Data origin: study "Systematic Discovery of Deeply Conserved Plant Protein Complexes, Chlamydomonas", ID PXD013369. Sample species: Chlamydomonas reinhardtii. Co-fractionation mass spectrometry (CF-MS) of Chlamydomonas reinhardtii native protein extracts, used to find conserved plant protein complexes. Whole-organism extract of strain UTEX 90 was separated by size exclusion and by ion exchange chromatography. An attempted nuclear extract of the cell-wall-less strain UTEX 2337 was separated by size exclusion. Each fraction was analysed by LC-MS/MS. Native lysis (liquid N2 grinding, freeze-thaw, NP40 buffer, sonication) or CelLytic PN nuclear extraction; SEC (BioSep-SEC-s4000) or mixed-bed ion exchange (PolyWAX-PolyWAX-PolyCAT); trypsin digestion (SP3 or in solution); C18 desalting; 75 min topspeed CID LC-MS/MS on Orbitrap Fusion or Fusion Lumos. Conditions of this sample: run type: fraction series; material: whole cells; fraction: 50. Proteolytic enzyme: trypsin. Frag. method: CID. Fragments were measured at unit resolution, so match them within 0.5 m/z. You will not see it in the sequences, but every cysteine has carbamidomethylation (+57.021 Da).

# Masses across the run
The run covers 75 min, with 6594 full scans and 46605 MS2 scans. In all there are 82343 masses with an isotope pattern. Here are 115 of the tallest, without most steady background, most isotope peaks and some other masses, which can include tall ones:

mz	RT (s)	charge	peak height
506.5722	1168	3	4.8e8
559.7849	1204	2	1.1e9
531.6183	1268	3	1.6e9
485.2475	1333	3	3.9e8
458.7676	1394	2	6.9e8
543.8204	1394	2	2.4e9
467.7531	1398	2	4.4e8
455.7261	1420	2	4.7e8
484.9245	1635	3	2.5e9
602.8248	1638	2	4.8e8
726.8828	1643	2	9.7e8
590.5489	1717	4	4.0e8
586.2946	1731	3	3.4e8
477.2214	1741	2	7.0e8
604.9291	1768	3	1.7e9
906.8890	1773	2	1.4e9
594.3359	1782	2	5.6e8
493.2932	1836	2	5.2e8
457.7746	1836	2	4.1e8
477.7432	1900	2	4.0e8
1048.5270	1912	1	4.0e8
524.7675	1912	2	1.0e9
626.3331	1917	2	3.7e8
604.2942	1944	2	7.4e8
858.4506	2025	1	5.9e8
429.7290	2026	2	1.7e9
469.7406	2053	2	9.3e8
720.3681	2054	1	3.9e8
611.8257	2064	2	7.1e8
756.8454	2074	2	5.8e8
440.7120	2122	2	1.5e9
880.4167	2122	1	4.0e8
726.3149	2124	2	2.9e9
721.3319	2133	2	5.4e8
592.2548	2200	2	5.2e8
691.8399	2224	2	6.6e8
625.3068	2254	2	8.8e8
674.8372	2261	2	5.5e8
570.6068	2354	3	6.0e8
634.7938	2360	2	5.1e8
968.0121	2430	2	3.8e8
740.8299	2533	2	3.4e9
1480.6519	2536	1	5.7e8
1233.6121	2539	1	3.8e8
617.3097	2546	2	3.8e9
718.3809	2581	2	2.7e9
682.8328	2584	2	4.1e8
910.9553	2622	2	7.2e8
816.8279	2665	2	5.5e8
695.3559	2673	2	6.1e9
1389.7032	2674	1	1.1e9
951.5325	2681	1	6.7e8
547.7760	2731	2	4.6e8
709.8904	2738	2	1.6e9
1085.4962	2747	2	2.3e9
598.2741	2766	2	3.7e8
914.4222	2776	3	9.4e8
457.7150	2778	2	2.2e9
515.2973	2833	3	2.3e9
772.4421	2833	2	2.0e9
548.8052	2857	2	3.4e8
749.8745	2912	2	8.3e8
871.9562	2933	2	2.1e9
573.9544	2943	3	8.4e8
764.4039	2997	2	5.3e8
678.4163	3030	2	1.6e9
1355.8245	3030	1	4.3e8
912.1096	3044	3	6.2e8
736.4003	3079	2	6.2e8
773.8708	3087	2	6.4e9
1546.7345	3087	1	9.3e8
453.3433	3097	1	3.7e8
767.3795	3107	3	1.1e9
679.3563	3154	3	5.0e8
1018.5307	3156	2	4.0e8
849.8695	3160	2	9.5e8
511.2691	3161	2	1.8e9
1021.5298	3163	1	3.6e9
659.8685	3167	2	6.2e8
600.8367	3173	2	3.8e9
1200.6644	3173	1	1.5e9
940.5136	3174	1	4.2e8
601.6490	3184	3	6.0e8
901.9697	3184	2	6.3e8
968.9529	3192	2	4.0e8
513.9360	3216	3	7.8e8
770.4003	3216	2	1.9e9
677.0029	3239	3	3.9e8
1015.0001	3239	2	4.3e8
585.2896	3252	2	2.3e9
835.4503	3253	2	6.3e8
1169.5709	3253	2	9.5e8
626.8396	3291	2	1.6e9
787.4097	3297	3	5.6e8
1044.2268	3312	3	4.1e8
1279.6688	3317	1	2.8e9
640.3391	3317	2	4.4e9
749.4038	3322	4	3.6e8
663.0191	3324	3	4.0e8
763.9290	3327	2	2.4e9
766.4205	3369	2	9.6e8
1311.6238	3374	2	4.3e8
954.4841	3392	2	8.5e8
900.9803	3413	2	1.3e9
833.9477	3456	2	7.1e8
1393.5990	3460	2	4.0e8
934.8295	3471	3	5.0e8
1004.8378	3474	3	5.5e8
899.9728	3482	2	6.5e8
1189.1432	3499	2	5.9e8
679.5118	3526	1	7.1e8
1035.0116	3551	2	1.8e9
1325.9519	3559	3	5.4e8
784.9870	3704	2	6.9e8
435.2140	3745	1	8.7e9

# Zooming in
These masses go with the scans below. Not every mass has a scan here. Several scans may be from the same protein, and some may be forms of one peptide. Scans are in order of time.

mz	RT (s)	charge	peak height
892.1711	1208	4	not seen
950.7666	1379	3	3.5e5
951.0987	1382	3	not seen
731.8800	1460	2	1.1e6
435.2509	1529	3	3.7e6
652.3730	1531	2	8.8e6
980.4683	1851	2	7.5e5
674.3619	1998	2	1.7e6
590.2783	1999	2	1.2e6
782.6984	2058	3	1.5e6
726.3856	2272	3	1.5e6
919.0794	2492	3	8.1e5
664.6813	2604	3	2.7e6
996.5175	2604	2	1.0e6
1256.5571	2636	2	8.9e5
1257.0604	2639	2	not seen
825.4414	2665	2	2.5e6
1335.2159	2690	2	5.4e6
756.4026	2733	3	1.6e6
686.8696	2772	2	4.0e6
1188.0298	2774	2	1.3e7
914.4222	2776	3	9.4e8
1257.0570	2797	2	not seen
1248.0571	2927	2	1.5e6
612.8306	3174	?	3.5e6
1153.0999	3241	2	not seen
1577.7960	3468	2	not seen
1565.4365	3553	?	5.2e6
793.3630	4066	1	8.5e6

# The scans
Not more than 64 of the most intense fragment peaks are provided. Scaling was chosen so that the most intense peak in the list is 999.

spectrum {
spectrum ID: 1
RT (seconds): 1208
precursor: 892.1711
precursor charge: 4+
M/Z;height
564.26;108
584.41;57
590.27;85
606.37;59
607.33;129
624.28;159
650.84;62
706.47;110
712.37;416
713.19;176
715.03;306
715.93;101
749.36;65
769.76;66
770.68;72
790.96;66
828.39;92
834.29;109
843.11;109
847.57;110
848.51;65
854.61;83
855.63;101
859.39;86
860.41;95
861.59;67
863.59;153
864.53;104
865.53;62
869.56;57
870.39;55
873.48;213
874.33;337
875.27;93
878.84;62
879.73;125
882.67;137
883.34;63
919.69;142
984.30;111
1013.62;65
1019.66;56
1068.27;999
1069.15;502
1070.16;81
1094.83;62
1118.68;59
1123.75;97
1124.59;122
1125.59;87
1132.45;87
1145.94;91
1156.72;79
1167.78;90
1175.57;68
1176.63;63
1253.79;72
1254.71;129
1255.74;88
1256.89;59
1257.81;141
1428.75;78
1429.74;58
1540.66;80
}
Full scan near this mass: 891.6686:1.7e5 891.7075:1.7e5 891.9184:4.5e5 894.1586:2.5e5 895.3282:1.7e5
Peptide candidates:
#1 KAEAADKAEDAEAQPAEGAEGAEAKPESGGEGAAPPR as its M+3 isotope [highly likely]
Interpreted peaks: y23^3 at 712.37; b14^2 at 715.03; y17^2 at 790.96; y18^2 at 855.63; b17^2 at 863.59; y20^2 at 919.69; y21^2 at 984.30; y22^2 at 1019.66; y23^2 at 1068.27; y12 at 1124.59; y12 13C at 1125.59; y24^2 at 1132.45; y25^2 at 1167.78; b14 at 1428.75; b14 13C at 1429.74

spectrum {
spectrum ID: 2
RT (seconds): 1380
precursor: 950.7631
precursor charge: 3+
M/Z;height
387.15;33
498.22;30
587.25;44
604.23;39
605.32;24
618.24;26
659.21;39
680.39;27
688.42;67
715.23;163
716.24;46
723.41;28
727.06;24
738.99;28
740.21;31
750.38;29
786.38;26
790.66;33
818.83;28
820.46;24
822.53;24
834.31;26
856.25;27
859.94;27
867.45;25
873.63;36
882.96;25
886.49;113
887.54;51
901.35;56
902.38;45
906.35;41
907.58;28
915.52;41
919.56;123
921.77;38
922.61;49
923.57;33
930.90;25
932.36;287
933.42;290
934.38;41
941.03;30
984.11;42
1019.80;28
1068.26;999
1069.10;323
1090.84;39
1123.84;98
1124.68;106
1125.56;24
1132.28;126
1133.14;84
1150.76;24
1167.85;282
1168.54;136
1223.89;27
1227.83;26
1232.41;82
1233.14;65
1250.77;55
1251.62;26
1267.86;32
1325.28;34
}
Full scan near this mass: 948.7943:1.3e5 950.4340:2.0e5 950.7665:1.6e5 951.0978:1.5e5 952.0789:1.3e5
Peptide candidates:
#1 AEDAEAQPAEGAEGAEAKPESGGEGAAPPR as its M+1 isotope [more likely than not]
#2 AEDAEAQ[+0.9840]PAEGAEGAEAKPESGGEGAAPPR [less likely]
Interpreted peaks, assuming the first: b4 at 387.15; b5-H2O at 498.22; b6 at 587.25; b7 at 715.23; b7 13C at 716.24; y15^2 at 727.06; y20^2 at 919.56; y21^2 at 984.11; y23^2 at 1068.26; y12 at 1124.68; y12 13C at 1125.56; y24^2 at 1132.28; y25^2 at 1167.85; y28^2 at 1325.28

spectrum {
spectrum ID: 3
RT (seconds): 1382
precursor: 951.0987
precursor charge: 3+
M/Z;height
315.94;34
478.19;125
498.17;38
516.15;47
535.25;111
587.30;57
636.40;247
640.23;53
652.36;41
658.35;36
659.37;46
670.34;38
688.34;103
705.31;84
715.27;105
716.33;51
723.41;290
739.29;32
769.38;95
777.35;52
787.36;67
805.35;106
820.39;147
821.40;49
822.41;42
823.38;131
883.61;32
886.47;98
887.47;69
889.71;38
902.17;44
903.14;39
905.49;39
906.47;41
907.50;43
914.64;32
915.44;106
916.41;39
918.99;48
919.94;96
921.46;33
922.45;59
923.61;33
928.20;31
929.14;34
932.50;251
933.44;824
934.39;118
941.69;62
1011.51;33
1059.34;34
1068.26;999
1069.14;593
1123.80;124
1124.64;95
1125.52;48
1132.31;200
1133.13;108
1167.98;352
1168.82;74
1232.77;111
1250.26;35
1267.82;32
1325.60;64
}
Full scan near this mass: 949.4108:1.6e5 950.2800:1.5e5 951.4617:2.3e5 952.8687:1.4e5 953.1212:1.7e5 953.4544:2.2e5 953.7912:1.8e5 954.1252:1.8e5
Peptide candidates:
#1 AEDAEAQPAEGAEGAEAKPESGGEGAAPPR as its M+2 isotope [less likely]
#2 AEDAEAQ[+0.9840]PAEGAEGAEAKPESGGEGAAPPR as its M+1 isotope [less likely]
Interpreted peaks, assuming the first: b5-H2O at 498.17; b5 at 516.15; b11^2 at 535.25; b6 at 587.30; b7 at 715.27; b7 13C at 716.33; y23^2 at 1068.26; y24^2 at 1132.31; y25^2 at 1167.98; y27^2 at 1267.82

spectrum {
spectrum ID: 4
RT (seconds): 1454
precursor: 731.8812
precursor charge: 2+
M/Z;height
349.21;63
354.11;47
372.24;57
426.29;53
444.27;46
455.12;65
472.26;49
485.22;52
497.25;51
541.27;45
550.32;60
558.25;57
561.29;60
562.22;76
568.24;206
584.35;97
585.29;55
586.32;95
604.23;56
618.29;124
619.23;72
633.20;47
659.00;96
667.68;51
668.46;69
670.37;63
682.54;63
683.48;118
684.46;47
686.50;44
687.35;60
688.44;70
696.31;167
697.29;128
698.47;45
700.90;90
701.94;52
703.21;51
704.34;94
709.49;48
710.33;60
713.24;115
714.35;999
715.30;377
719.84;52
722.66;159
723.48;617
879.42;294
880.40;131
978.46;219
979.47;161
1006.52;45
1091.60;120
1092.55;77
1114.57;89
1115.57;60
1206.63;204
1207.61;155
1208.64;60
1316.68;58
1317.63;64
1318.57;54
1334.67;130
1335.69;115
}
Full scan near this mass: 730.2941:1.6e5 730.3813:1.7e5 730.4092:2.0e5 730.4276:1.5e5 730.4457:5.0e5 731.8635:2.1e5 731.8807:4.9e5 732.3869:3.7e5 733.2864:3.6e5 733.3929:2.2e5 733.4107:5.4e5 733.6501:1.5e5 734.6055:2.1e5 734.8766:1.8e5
Peptide candidates:
#1 KQDIVFNGPDTTK [almost certain]
Interpreted peaks: y3 at 349.21; b3-H2O at 354.11; b3 at 372.24; b4 at 485.22; y5 at 561.29; b5 at 584.35; y6 at 618.29; b12^2 or y12-H2O^2 at 659.00; b6-NH3 or y7-H2O at 714.35; precursor-H2O^2 at 722.66; y8 at 879.42; y8 13C at 880.40; y9 at 978.46; y9 13C at 979.47; y10 at 1091.60; y10 13C at 1092.55; b10 at 1114.57; b10 13C at 1115.57; y11 at 1206.63; y11 13C at 1207.61; y12-NH3 at 1317.63; y12-NH3 13C at 1318.57; y12 at 1334.67; y12 13C at 1335.69

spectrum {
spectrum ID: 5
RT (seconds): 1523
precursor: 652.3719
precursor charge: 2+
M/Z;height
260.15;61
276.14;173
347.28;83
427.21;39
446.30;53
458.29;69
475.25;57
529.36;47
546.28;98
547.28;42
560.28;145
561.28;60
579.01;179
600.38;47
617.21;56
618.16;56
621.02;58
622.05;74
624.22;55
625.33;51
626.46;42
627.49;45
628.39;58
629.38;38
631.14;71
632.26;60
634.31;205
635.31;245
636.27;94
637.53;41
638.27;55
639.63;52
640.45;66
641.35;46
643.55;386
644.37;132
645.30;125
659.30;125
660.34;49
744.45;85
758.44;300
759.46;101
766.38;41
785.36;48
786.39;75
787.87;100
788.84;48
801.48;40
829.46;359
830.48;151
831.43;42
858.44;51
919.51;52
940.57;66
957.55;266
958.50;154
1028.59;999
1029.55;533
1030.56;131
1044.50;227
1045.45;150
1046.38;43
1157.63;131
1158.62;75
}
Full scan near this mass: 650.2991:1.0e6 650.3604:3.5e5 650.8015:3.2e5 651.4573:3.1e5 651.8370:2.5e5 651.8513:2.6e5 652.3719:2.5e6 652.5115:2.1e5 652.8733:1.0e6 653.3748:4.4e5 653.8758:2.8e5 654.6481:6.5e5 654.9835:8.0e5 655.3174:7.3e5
Peptide candidates:
#1 FKAQAVVNGEIK [almost certain]
Interpreted peaks: y2 at 260.15; b2 at 276.14; b3 at 347.28; y4 at 446.30; b4 at 475.25; b5-NH3 at 529.36; b5 at 546.28; b5 13C at 547.28; y5 at 560.28; y5 13C at 561.28; y11^2 at 579.01; b6-NH3 at 628.39; precursor-H2O^2 at 643.55; y6 at 659.30; y6 13C at 660.34; b7 at 744.45; y7 at 758.44; y7 13C at 759.46; y8 at 829.46; y8 13C at 830.48; b8 at 858.44; y9-NH3 at 940.57; y9 at 957.55; y9 13C at 958.50; y10 at 1028.59; y10 13C at 1029.55; b10 at 1044.50; b10 13C at 1045.45; b11 at 1157.63; b11 13C at 1158.62

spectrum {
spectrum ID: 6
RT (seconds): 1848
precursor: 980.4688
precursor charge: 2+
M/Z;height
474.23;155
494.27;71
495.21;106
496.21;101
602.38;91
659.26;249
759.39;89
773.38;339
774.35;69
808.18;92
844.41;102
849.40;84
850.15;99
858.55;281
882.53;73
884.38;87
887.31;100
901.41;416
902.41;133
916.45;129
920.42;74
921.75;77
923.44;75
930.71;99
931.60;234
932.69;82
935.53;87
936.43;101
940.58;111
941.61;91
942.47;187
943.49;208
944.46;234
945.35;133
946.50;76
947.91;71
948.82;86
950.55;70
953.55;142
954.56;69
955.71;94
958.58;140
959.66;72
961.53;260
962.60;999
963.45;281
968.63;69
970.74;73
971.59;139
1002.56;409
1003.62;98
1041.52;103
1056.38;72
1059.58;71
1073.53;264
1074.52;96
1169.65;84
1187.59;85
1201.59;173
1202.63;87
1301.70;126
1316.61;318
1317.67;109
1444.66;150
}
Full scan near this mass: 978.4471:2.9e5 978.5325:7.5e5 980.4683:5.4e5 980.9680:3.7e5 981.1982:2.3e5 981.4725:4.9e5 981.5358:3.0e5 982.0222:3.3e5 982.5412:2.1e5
Peptide candidates:
#1 LMTGLQDQATGANGGAGGAGGR [almost certain]
Interpreted peaks: y6 at 474.23; y8 at 602.38; y9 at 659.26; b7 at 759.39; y10 at 773.38; y10 13C at 774.35; y19^2 at 808.18; y11 at 844.41; y20^2 at 858.55; y12-NH3 at 884.38; b8 at 887.31; y12 at 901.41; y12 13C at 902.41; b9 at 958.58; b9 13C at 959.66; precursor-H2O^2 at 971.59; y13 at 1002.56; y13 13C at 1003.62; b10-H2O at 1041.52; y14-NH3 at 1056.38; b10 at 1059.58; y14 at 1073.53; y14 13C at 1074.52; b12-H2O at 1169.65; b12 at 1187.59; y15 at 1201.59; y15 13C at 1202.63; b13 at 1301.70; y16 at 1316.61; y16 13C at 1317.67; y17 at 1444.66

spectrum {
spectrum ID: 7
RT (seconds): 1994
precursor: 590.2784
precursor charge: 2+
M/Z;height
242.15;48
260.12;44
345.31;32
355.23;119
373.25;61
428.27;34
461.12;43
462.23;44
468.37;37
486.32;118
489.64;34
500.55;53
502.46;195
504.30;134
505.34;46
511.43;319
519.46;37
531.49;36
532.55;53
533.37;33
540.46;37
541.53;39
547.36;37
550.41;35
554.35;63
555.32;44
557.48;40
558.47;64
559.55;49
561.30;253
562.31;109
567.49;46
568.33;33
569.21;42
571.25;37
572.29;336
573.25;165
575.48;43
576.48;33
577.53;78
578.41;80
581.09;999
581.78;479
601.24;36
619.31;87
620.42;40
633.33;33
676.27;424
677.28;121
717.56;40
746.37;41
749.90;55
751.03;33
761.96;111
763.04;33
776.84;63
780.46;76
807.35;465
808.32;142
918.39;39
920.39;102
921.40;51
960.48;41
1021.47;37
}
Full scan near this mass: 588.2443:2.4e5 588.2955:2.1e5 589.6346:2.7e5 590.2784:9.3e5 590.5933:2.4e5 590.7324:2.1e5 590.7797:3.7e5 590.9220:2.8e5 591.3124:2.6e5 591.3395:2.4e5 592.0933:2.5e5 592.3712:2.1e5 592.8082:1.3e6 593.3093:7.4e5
Peptide candidates:
#1 SATLMDPAMSR [almost certain]
Interpreted peaks: b3-H2O at 242.15; b3 at 260.12; a4 at 345.31; b4-H2O at 355.23; b4 at 373.25; b5-H2O at 486.32; y9-H2O^2 at 502.46; b5 at 504.30; b5 13C at 505.34; y9^2 at 511.43; y5 at 561.30; y5 13C at 562.31; precursor-H2O^2 at 581.09; b6-H2O at 601.24; b6 at 619.31; b6 13C at 620.42; y6 at 676.27; y6 13C at 677.28; y7 at 807.35; y7 13C at 808.32; b9 at 918.39; y8 at 920.39; y8 13C at 921.40; y9 at 1021.47

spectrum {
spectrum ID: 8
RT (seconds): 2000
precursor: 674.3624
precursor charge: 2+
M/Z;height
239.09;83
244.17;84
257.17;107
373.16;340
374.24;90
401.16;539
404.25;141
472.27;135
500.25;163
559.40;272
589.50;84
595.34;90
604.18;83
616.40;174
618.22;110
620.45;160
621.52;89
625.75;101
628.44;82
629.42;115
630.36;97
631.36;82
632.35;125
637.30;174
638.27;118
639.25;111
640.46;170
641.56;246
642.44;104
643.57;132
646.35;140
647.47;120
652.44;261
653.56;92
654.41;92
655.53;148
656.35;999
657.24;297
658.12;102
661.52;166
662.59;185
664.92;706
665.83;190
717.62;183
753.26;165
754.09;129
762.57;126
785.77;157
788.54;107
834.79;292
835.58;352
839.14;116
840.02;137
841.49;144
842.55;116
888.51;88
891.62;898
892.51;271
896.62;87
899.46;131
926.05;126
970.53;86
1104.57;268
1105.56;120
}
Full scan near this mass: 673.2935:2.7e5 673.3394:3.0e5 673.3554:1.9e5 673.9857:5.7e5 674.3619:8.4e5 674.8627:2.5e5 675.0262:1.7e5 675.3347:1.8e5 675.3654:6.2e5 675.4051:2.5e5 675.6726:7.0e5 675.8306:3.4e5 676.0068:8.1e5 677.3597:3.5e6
Peptide candidates:
#1 TEFEAEGIKVPK [highly likely]
Interpreted peaks: y2 at 244.17; y10^2 at 559.40; y6 at 641.56; y6 13C at 642.44; precursor-H2O^2 at 664.92; y8 at 841.49; y9 at 970.53; b10 at 1104.57; b10 13C at 1105.56

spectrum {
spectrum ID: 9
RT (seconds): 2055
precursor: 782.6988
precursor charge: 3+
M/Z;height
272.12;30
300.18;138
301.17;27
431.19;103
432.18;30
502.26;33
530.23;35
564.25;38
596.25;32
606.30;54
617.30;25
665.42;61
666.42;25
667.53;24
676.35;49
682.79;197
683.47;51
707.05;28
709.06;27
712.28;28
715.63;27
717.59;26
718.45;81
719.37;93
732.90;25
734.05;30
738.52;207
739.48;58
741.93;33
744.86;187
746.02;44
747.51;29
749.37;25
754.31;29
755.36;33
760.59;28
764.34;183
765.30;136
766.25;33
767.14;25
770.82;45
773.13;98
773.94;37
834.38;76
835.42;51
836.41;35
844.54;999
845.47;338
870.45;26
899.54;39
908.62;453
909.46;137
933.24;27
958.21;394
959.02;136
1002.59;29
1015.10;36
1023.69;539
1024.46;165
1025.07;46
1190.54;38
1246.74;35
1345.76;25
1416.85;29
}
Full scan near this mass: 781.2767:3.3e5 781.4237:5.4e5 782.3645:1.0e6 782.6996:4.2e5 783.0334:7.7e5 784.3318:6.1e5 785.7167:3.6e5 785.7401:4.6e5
Peptide candidates:
#1 LWMVKPDREPCVGCGQCPR as its M+1 isotope [almost certain]
Interpreted peaks: b2 at 300.18; b3 at 431.19; b4 at 530.23; y5 at 617.30; y17^3 at 682.79; b11^2 at 707.05; b18-H2O^3 at 718.45; y12^2 at 738.52; y18^3 at 744.86; b6 at 755.36; y7 at 834.38; y7 13C at 835.42; y14^2 at 844.54; b7 at 870.45; y15^2 at 908.62; y16^2 at 958.21; y17^2 at 1023.69; y10 at 1190.54

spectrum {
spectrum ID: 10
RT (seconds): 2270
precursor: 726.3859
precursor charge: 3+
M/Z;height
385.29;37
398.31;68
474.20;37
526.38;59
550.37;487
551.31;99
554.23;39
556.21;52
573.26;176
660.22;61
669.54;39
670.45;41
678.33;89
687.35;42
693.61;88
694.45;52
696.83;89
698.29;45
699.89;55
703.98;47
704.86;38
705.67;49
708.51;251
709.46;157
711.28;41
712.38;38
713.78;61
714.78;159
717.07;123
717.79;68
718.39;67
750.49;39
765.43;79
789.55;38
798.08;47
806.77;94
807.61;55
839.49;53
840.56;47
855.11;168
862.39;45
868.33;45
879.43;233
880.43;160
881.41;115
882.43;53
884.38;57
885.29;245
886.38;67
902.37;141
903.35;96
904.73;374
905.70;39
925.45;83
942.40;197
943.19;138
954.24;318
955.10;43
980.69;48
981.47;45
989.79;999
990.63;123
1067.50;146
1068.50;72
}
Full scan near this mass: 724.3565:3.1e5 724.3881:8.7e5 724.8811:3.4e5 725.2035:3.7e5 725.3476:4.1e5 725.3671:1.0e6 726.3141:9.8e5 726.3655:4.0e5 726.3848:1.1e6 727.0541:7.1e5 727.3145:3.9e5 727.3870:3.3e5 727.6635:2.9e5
Peptide candidates:
#1 AQAVVNGEIKEISLDDYKGK [highly likely]
Interpreted peaks: b13^2 at 670.45; y14^2 at 798.08; y15^2 at 855.11; y16^2 at 904.73; y8 at 925.45; y17^2 at 954.24; y18^2 at 989.79

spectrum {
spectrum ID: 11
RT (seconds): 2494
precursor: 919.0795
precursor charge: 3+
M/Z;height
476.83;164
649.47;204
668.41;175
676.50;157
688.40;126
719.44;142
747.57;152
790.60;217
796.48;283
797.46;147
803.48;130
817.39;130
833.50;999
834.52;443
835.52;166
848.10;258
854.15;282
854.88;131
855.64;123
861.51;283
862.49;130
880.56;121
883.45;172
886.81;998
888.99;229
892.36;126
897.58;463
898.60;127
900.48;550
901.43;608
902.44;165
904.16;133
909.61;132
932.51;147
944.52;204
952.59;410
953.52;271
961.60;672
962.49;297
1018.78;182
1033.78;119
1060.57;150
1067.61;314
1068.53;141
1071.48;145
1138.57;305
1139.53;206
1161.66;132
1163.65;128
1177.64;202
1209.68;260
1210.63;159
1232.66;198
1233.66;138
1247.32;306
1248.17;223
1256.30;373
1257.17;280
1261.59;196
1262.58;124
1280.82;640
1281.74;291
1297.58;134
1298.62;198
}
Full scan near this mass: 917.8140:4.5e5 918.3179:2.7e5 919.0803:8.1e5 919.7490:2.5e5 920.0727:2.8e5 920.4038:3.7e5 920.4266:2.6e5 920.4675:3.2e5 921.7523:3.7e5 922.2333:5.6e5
Peptide candidates:
#1 DKNAAGMETDEVNM[+15.9949]GDVQPDYTIPK as its M+1 isotope [almost certain]
Interpreted peaks: b7 or b13^2 at 688.40; y13^2 at 747.57; b15^2 at 790.60; b8 at 817.39; y7 at 833.50; y7 13C at 834.52; b16^2 at 848.10; y15^2 at 861.51; b17^2 at 897.58; b9-H2O at 900.48; b9-NH3 at 901.43; b9-NH3 13C at 902.44; y8-NH3 at 944.52; b18-H2O^2 at 952.59; y8 or b18^2 at 961.60; y9 at 1060.57; b20^2 at 1067.61; y21^2 at 1163.65; y11 at 1232.66; y11 13C at 1233.66; y23^2 or b23^2 at 1256.30; b12 at 1261.59; b12 13C at 1262.58

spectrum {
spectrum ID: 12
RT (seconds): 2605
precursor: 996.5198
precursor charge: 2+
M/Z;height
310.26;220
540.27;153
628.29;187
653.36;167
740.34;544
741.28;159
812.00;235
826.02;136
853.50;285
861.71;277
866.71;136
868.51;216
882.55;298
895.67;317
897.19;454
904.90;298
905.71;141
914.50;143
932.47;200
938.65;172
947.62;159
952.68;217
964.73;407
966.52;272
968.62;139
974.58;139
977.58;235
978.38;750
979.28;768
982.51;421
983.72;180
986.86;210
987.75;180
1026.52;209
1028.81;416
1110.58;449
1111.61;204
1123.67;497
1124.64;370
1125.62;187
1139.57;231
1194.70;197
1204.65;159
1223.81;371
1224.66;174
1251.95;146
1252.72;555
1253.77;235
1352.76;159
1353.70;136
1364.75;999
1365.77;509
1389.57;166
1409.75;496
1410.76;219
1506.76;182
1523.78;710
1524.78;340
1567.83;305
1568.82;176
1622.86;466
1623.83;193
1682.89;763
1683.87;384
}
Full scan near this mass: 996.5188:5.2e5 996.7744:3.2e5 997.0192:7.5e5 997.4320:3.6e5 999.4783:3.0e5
Compared with scan 10, the neutral mass is about 185.11 Da lighter. Moved by the same mass, divided by the ion's charge: scan 10's y8 to 740.34 (y6 here), y16^2 to 812.00 (y14^2 here), y17^2 to 861.71 (y15^2 here), y18^2 to 897.19 (y16^2 here).
Peptide candidates:
#1 AQAVVNGEIKEISLDDYK [almost certain]
Interpreted peaks: y2 at 310.26; y4 at 540.27; y5 at 653.36; y6 at 740.34; y6 13C at 741.28; y14^2 at 812.00; y7 at 853.50; y15^2 at 861.71; b9 at 882.55; y16^2 at 897.19; y8 at 982.51; y9 at 1110.58; y9 13C at 1111.61; b11 at 1139.57; y10 at 1223.81; y10 13C at 1224.66; b12 at 1252.72; b12 13C at 1253.77; y11 at 1352.76; y11 13C at 1353.70; y12 at 1409.75; y12 13C at 1410.76; y13-NH3 at 1506.76; y13 at 1523.78; y13 13C at 1524.78; b15 at 1567.83; b15 13C at 1568.82; y14 at 1622.86; y14 13C at 1623.83; b16 at 1682.89; b16 13C at 1683.87

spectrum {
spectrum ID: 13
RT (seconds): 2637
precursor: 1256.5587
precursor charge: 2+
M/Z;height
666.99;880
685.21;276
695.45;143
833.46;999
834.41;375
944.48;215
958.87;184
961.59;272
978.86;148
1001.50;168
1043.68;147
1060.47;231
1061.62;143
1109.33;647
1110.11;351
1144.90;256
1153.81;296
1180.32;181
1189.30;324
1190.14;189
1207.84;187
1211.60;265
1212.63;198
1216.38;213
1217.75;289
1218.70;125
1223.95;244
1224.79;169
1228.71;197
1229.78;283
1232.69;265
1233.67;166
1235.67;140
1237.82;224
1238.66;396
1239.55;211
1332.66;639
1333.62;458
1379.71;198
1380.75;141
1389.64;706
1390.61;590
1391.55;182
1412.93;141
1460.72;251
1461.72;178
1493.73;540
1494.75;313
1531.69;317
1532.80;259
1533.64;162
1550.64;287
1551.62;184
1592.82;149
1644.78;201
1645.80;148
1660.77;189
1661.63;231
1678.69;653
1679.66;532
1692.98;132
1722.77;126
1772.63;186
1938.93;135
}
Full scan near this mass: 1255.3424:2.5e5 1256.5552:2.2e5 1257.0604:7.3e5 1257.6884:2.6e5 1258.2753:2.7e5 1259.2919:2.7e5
Peptide candidates:
#1 NAAGMETDEVNM[+15.9949]GDVQPDYTIPK as its M+1 isotope [highly likely]
Interpreted peaks: y7 at 833.46; y7 13C at 834.41; y8-NH3 at 944.48; y8 at 961.59; b10-NH3 at 1001.50; y9 at 1060.47; y9 13C at 1061.62; y11 at 1232.69; y11 13C at 1233.67; y12 at 1379.71; y12 13C at 1380.75; y13 at 1493.73; y13 13C at 1494.75; b15 at 1550.64; b15 13C at 1551.62; y14 at 1592.82; b16-H2O at 1660.77; b16-NH3 at 1661.63; b16 at 1678.69; b16 13C at 1679.66

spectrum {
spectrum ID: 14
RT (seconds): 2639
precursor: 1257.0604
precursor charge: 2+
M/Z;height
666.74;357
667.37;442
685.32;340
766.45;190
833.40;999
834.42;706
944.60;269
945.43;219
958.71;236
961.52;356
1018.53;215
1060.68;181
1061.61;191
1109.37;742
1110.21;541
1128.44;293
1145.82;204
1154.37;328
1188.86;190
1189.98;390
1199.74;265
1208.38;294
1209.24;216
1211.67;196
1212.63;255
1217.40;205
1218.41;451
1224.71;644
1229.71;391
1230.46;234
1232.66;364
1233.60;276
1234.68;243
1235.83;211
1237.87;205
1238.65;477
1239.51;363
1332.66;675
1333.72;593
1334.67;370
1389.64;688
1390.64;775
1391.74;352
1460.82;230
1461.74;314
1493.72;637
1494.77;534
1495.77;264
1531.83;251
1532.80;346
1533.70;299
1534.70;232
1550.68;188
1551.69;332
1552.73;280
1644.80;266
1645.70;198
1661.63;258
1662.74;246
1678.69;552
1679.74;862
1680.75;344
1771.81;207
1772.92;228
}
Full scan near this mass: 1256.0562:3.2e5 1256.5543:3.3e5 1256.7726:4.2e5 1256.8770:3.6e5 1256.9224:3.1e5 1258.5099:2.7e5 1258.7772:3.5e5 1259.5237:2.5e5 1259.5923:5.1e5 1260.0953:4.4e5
Peptide candidates:
#1 NAAGMETDEVNM[+15.9949]GDVQPDYTIPK as its M+2 isotope [highly likely]
Interpreted peaks: y7 at 833.40; y8 at 961.52; b10 at 1018.53; y9 at 1060.68; y11 at 1232.66; y11 13C at 1233.60; y13 at 1493.72; y13 13C at 1494.77; b15 at 1550.68; b16-NH3 at 1661.63; b16-NH3 13C at 1662.74; b16 at 1678.69

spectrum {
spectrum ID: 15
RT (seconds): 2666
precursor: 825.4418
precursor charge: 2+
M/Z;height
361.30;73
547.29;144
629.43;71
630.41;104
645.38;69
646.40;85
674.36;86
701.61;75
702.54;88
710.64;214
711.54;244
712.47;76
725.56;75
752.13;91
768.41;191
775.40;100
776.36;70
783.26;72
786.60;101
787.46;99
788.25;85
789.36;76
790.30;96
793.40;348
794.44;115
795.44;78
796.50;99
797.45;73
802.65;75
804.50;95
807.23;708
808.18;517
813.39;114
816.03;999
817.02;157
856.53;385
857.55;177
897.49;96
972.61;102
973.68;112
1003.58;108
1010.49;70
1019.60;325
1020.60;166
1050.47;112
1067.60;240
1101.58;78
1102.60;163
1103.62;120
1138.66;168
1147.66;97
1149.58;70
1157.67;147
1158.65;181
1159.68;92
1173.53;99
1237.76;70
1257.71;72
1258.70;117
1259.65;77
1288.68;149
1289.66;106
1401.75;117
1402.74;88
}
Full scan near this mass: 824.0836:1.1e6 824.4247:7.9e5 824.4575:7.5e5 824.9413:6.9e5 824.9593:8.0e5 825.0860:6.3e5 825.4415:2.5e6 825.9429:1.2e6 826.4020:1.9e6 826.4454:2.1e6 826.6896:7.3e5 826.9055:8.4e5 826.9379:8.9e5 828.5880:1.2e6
Peptide candidates:
#1 GGLGGCKYPLVADLTK as its M+1 isotope [almost certain]
Interpreted peaks: y3 at 361.30; y5 at 547.29; y6-NH3 at 629.43; b7 at 630.41; y6 at 646.40; b14^2 at 701.61; y13^2 at 711.54; b15^2 at 752.13; b8-H2O at 775.40; b8 at 793.40; b8 13C at 794.44; y15^2 at 796.50; precursor-H2O^2 at 816.03; y8 at 856.53; y8 13C at 857.55; b10 at 1003.58; y9 at 1019.60; y9 13C at 1020.60; b11 at 1102.60; b11 13C at 1103.62; y10 at 1147.66; b12 at 1173.53; b13 at 1288.68; b13 13C at 1289.66; b14 at 1401.75; b14 13C at 1402.74

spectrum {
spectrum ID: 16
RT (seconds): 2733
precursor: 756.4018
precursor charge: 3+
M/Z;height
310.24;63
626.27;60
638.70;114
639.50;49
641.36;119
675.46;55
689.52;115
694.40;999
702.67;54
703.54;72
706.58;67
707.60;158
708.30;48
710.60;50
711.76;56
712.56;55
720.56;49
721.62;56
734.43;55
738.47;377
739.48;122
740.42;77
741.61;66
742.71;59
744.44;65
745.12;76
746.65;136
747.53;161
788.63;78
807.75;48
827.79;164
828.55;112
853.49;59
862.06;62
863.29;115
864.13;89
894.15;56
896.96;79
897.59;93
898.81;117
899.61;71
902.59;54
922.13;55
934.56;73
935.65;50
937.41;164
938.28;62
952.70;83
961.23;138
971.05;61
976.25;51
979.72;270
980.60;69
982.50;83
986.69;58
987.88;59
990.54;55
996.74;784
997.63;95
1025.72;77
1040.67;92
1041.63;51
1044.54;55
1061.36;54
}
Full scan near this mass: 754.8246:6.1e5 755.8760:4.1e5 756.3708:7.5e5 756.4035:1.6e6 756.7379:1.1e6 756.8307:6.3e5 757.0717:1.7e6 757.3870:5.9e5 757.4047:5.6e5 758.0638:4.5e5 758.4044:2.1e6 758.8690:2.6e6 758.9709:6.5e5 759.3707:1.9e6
Relative to scan 12, the neutral mass is about 275.16 Da heavier. Recurring here: that scan's y2, y7, y8 and y16^2.
Peptide candidates:
#1 FKAQAVVNGEIKEISLDDYK [almost certain]
Interpreted peaks: y2 at 310.24; y17^3 at 641.36; b7 at 744.44; y7 at 853.49; y16^2 at 896.96; b17^2 at 922.13; y17^2 at 961.23; b18^2 at 979.72; y8 at 982.50; y18^2 at 996.74; b10 at 1044.54

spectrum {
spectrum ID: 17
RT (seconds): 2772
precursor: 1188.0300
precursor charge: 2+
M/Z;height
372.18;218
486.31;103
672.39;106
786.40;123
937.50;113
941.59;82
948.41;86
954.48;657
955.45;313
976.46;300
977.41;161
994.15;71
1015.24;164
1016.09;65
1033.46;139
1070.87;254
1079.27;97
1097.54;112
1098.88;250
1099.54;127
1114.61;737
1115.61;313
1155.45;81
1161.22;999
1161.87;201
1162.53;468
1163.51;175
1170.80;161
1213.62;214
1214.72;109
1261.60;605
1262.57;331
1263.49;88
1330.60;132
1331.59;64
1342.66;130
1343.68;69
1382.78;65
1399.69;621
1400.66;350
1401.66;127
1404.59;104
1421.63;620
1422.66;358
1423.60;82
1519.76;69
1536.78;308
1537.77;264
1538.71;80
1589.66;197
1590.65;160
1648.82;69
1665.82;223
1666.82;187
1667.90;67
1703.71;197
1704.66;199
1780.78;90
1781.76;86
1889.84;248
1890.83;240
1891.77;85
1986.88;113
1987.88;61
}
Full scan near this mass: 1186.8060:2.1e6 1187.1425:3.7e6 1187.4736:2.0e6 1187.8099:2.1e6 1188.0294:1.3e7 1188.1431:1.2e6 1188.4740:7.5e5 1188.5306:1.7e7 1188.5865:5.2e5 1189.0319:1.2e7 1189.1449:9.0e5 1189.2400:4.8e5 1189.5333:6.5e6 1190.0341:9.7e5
Peptide candidates:
#1 AFQFTDEHGEVCPANWNPGAK [almost certain]
Interpreted peaks: y4 at 372.18; y5 at 486.31; y6 at 672.39; y7 at 786.40; y9-NH3 at 937.50; y17^2 at 941.59; a8 at 948.41; y9 at 954.48; y9 13C at 955.45; b8 at 976.46; b8 13C at 977.41; y18^2 at 1015.24; b9 at 1033.46; y19^2 at 1079.27; y10-NH3 at 1097.54; y10 at 1114.61; y10 13C at 1115.61; b10 at 1162.53; b10 13C at 1163.51; y11 at 1213.62; y11 13C at 1214.72; b11 at 1261.60; b11 13C at 1262.57; y12 at 1342.66; y12 13C at 1343.68; y13-NH3 at 1382.78; y13 at 1399.69; y13 13C at 1400.66; b12-NH3 at 1404.59; b12 at 1421.63; b12 13C at 1422.66; y14-NH3 at 1519.76; y14 at 1536.78; y14 13C at 1537.77; b14 at 1589.66; b14 13C at 1590.65; y15-NH3 at 1648.82; y15 at 1665.82; y15 13C at 1666.82; b15 at 1703.71; b15 13C at 1704.66; y16 at 1780.78; y16 13C at 1781.76; b16 at 1889.84; b16 13C at 1890.83; b17-NH3 at 1986.88; b17-NH3 13C at 1987.88

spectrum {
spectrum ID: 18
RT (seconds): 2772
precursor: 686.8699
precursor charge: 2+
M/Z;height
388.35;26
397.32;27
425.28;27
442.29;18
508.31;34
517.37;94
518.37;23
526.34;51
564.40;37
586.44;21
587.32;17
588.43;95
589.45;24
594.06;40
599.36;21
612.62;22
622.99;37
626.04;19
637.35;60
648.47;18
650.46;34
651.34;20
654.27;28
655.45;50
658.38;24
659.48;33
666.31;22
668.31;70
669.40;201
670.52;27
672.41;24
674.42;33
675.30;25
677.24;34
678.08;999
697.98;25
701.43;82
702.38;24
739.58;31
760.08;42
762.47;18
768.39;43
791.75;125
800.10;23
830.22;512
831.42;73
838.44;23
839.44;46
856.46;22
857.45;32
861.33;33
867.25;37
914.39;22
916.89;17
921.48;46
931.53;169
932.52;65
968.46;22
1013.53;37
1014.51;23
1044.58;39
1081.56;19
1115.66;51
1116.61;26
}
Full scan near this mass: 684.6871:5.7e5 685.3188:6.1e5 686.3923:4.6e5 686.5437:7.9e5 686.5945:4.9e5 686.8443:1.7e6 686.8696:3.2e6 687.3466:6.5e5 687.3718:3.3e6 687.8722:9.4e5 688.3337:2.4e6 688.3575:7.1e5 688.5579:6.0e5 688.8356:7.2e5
Peptide candidates:
#1 QEALTELAELQK [almost certain]
Interpreted peaks: y3 at 388.35; b4-NH3 at 425.28; b4 at 442.29; y4 at 517.37; y4 13C at 518.37; b5-NH3 at 526.34; y5 at 588.43; y5 13C at 589.45; b6-H2O at 654.27; b6 at 672.41; precursor-H2O^2 at 678.08; y6 at 701.43; y6 13C at 702.38; b7-NH3 at 768.39; b8-H2O at 838.44; b8-NH3 at 839.44; b8 at 856.46; y8 at 931.53; y8 13C at 932.52; b9-NH3 at 968.46; y9 at 1044.58; b10-NH3 at 1081.56; y10 at 1115.66; y10 13C at 1116.61

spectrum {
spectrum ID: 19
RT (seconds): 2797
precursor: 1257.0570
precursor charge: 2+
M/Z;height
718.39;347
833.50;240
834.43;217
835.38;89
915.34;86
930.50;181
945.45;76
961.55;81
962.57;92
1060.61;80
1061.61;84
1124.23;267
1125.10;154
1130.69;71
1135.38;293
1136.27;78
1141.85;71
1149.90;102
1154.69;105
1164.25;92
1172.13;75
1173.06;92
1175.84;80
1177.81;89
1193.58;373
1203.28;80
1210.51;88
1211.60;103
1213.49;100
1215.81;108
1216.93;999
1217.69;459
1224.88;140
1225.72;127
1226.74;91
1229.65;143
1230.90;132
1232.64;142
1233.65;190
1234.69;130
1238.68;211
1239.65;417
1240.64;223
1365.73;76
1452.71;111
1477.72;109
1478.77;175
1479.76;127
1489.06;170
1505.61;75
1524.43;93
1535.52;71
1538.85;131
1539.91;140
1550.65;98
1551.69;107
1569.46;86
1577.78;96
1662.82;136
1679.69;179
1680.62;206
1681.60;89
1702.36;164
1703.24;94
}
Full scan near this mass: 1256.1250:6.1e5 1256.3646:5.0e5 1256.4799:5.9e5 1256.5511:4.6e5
Peptide candidates:
#1 NAAGM[+15.9949]ETDEVN[+0.9840]MGDVQPDYTIPK as its M+1 isotope [more likely than not]
Interpreted peaks: y6-H2O at 718.39; y7 at 833.50; y8 at 961.55; y9 at 1060.61; y21^2 at 1164.25; y10 at 1175.84; y11 at 1232.64; b14 at 1452.71; y13 at 1478.77; y13 13C at 1479.76; b15 at 1551.69; y14 at 1577.78; b16 at 1679.69; b16 13C at 1680.62

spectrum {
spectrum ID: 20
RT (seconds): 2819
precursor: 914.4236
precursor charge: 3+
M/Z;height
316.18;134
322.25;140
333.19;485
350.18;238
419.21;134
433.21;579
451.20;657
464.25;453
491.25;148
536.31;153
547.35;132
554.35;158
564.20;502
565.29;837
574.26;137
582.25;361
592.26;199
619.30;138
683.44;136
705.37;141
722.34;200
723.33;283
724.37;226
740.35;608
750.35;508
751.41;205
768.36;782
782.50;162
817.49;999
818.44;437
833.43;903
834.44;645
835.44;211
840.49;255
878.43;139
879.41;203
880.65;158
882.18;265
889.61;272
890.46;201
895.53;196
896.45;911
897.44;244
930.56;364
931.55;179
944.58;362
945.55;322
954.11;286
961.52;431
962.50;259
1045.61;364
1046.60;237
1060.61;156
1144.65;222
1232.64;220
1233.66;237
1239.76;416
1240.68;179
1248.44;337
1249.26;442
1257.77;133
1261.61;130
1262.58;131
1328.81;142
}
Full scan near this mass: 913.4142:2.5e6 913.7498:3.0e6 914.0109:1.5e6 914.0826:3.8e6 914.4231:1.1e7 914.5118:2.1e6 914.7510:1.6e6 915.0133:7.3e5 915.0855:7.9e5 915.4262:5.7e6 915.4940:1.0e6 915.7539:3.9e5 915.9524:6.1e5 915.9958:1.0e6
Peptide candidates:
#1 DKNAAGMETDEVNMGDVQPDYTIPK as its M+3 isotope [about even]
#2 DKN[+0.9840]AAGMETDEVNMGDVQPDYTIPK as its M+2 isotope [less likely]
#3 DKNAAGMETDEVN[+0.9840]MGDVQPDYTIPK as its M+2 isotope [less likely]
Interpreted peaks, assuming the first: b15^2 at 782.50; b8 at 817.49; b8 13C at 818.44; y7 at 833.43; b17^2 at 889.61; b18-H2O^2 or y8-NH3 at 944.58; y8 at 961.52; y8 13C at 962.50; y9 at 1060.61; y11 at 1232.64; y23^2 or b23^2 at 1248.44; b12 at 1261.61

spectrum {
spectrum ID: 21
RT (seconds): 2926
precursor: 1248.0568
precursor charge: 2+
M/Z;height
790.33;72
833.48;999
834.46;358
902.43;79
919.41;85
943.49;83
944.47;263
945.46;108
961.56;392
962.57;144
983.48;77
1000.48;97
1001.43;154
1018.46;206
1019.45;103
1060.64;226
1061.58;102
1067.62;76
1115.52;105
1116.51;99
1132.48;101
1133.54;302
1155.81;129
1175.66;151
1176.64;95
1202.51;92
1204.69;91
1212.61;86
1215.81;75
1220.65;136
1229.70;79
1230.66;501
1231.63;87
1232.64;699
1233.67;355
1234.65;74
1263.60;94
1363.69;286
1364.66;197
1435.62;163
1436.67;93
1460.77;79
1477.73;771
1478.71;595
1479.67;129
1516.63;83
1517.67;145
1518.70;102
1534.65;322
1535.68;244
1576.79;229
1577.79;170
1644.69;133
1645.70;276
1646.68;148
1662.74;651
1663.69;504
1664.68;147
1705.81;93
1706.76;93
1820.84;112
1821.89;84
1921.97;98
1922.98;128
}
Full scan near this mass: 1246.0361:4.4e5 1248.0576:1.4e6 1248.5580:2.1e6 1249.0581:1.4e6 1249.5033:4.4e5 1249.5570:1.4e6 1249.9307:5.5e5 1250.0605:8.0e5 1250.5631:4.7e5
Peptide candidates:
#1 NAAGMETDEVNMGDVQPDYTIPK [almost certain]
Interpreted peaks: b8 at 790.33; y7 at 833.48; y7 13C at 834.46; b9-NH3 at 902.43; b9 at 919.41; y8-H2O at 943.49; y8-NH3 at 944.47; y8-NH3 13C at 945.46; y8 at 961.56; y8 13C at 962.57; b10-H2O at 1000.48; b10-NH3 at 1001.43; b10 at 1018.46; b10 13C at 1019.45; y9 at 1060.64; y9 13C at 1061.58; b11-NH3 at 1115.52; b11 at 1132.48; y21^2 at 1155.81; y10 at 1175.66; y10 13C at 1176.64; y11-NH3 at 1215.81; y11 at 1232.64; y11 13C at 1233.67; b12 at 1263.60; y12 at 1363.69; y12 13C at 1364.66; b14 at 1435.62; b14 13C at 1436.67; y13-NH3 at 1460.77; y13 at 1477.73; y13 13C at 1478.71; b15-H2O at 1516.63; b15-NH3 at 1517.67; b15-NH3 13C at 1518.70; b15 at 1534.65; b15 13C at 1535.68; y14 at 1576.79; y14 13C at 1577.79; b16-H2O at 1644.69; b16-NH3 at 1645.70; b16-NH3 13C at 1646.68; b16 at 1662.74; b16 13C at 1663.69; y15 at 1705.81; y15 13C at 1706.76; y16 at 1820.84; y16 13C at 1821.89; y17 at 1921.97; y17 13C at 1922.98

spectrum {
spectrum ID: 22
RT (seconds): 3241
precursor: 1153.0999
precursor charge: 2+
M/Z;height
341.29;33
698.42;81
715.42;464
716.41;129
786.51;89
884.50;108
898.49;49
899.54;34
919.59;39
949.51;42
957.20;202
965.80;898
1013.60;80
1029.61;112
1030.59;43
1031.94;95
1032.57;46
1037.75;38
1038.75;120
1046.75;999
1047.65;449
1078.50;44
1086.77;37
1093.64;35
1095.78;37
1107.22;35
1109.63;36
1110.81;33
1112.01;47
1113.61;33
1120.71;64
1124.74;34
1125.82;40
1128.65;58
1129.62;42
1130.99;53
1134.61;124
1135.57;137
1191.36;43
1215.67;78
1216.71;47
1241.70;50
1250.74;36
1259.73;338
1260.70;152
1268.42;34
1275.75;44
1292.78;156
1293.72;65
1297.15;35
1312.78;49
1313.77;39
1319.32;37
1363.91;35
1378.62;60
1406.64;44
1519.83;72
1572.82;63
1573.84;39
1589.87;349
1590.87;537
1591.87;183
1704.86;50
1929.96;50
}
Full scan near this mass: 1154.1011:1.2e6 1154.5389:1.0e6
Peptide candidates:
#1 VLYPQDPSIFVPYAPPKPYN [almost certain]
Interpreted peaks: b6-H2O or y6-NH3 at 698.42; y6 at 715.42; b6 at 716.41; y7 at 786.51; y8 at 949.51; y17^2 at 965.80; b9 at 1013.60; y9-NH3 at 1029.61; y9-NH3 13C at 1030.59; y9 at 1046.75; y9 13C at 1047.65; y10-NH3 at 1128.65; y10-NH3 13C at 1129.62; b11-H2O at 1241.70; b11 at 1259.73; b11 13C at 1260.70; y11-NH3 at 1275.75; y11 at 1292.78; y11 13C at 1293.72; b13 at 1519.83; y14 at 1589.87; b14 at 1590.87; b14 13C at 1591.87; y15 at 1704.86; y17 at 1929.96

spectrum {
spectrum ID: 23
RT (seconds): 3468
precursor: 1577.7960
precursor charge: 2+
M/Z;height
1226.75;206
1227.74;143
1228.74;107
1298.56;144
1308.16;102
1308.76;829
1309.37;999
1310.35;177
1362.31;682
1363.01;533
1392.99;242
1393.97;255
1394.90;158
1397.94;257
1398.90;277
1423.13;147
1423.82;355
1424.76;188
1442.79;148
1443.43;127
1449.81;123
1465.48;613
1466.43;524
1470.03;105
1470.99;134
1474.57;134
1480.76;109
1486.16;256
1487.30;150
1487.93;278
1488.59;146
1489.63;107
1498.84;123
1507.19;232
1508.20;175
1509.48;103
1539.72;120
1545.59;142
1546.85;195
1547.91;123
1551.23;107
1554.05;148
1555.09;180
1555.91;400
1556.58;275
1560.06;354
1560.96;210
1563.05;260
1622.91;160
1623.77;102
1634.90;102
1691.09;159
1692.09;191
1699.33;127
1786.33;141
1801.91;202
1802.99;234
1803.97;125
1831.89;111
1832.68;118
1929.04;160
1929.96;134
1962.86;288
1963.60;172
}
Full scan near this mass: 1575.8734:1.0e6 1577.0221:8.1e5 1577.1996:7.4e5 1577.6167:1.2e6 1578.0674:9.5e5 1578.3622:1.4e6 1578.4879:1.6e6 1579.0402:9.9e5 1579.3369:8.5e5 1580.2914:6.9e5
Peptide candidates: not identified

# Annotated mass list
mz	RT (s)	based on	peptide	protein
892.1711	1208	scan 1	KAEAADKAEDAEAQPAEGAEGAEAKPESGGEGAAPPR as its M+3 isotope	Uncharacterized protein (A0A2K3CV53)
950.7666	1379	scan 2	AEDAEAQPAEGAEGAEAKPESGGEGAAPPR as its M+1 isotope (uncertain)	Uncharacterized protein (A0A2K3CV53)
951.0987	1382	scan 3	AEDAEAQPAEGAEGAEAKPESGGEGAAPPR as its M+2 isotope (only a guess)	Uncharacterized protein (A0A2K3CV53), if the peptide is right
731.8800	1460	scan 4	KQDIVFNGPDTTK	4Fe-4S ferredoxin-type domain-containing protein (A0A2K3DZ46)
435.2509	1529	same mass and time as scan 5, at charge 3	FKAQAVVNGEIK	Peroxiredoxin (A8I2V3)
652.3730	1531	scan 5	FKAQAVVNGEIK	Peroxiredoxin (A8I2V3)
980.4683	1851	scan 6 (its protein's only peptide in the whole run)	LMTGLQDQATGANGGAGGAGGR	AAA+ ATPase domain-containing protein (A0A2K3D1A4) (rests on one peptide)
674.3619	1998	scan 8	TEFEAEGIKVPK	Uncharacterized protein (A0A2K3CV53)
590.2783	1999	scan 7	SATLMDPAMSR	Uncharacterized protein (A0A2K3CV53)
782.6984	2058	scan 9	LWMVKPDREPCVGCGQCPR as its M+1 isotope	4Fe-4S ferredoxin-type domain-containing protein (A0A2K3DZ46)
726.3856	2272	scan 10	AQAVVNGEIKEISLDDYKGK	Peroxiredoxin (A8I2V3)
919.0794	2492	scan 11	DKNAAGMETDEVNM[+15.9949]GDVQPDYTIPK as its M+1 isotope	Uncharacterized protein (A8IJE5)
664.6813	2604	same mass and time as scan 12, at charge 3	AQAVVNGEIKEISLDDYK	Peroxiredoxin (A8I2V3)
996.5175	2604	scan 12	AQAVVNGEIKEISLDDYK	Peroxiredoxin (A8I2V3)
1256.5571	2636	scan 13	NAAGMETDEVNM[+15.9949]GDVQPDYTIPK as its M+1 isotope	Uncharacterized protein (A8IJE5)
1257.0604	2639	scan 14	NAAGMETDEVNM[+15.9949]GDVQPDYTIPK as its M+2 isotope	Uncharacterized protein (A8IJE5)
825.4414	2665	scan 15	GGLGGCKYPLVADLTK as its M+1 isotope	Peroxiredoxin (A8I2V3)
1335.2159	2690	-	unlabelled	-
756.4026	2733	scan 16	FKAQAVVNGEIKEISLDDYK	Peroxiredoxin (A8I2V3)
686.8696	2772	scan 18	QEALTELAELQK	Uncharacterized protein (A8IJE5)
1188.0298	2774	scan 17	AFQFTDEHGEVCPANWNPGAK	Peroxiredoxin (A8I2V3)
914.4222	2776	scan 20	DKNAAGMETDEVNMGDVQPDYTIPK as its M+3 isotope (uncertain)	Uncharacterized protein (A8IJE5)
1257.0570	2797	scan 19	NAAGM[+15.9949]ETDEVN[+0.9840]MGDVQPDYTIPK as its M+1 isotope (uncertain)	Uncharacterized protein (A8IJE5), if the peptide is right
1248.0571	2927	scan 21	NAAGMETDEVNMGDVQPDYTIPK	Uncharacterized protein (A8IJE5)
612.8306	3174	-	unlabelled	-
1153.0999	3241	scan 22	VLYPQDPSIFVPYAPPKPYN	4Fe-4S ferredoxin-type domain-containing protein (A0A2K3DZ46)
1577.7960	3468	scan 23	unlabelled	-
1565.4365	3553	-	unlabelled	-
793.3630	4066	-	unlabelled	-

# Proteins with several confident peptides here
- Scans 1, 2, 7 and 8: 4 peptides of Uncharacterized protein (CHLRE_16g679900v5, A0A2K3CV53). These scans cover residues 137-148, 532-568 and 903-913 of its 1270 residues. Scan 3 may belong here too.
- Scans 4, 9 and 22: 3 peptides of 4Fe-4S ferredoxin-type domain-containing protein (CHLRE_03g204450v5, A0A2K3DZ46). These scans cover residues 597-615, 688-700 and 851-870 of its 877 residues.
- Scans 5, 10, 12, 15, 16 and 17: 6 peptides of Peroxiredoxin (CHLRE_02g114600v5, A8I2V3). These scans cover residues 12-33, 91-106 and 161-181 of its 198 residues.
- Scans 11, 13, 14, 18, 20 and 21: 3 peptides of Uncharacterized protein (CHLRE_12g502300v5, A8IJE5). These scans cover residues 22-46 and 102-113 of its 144 residues. Scan 19 may belong here too.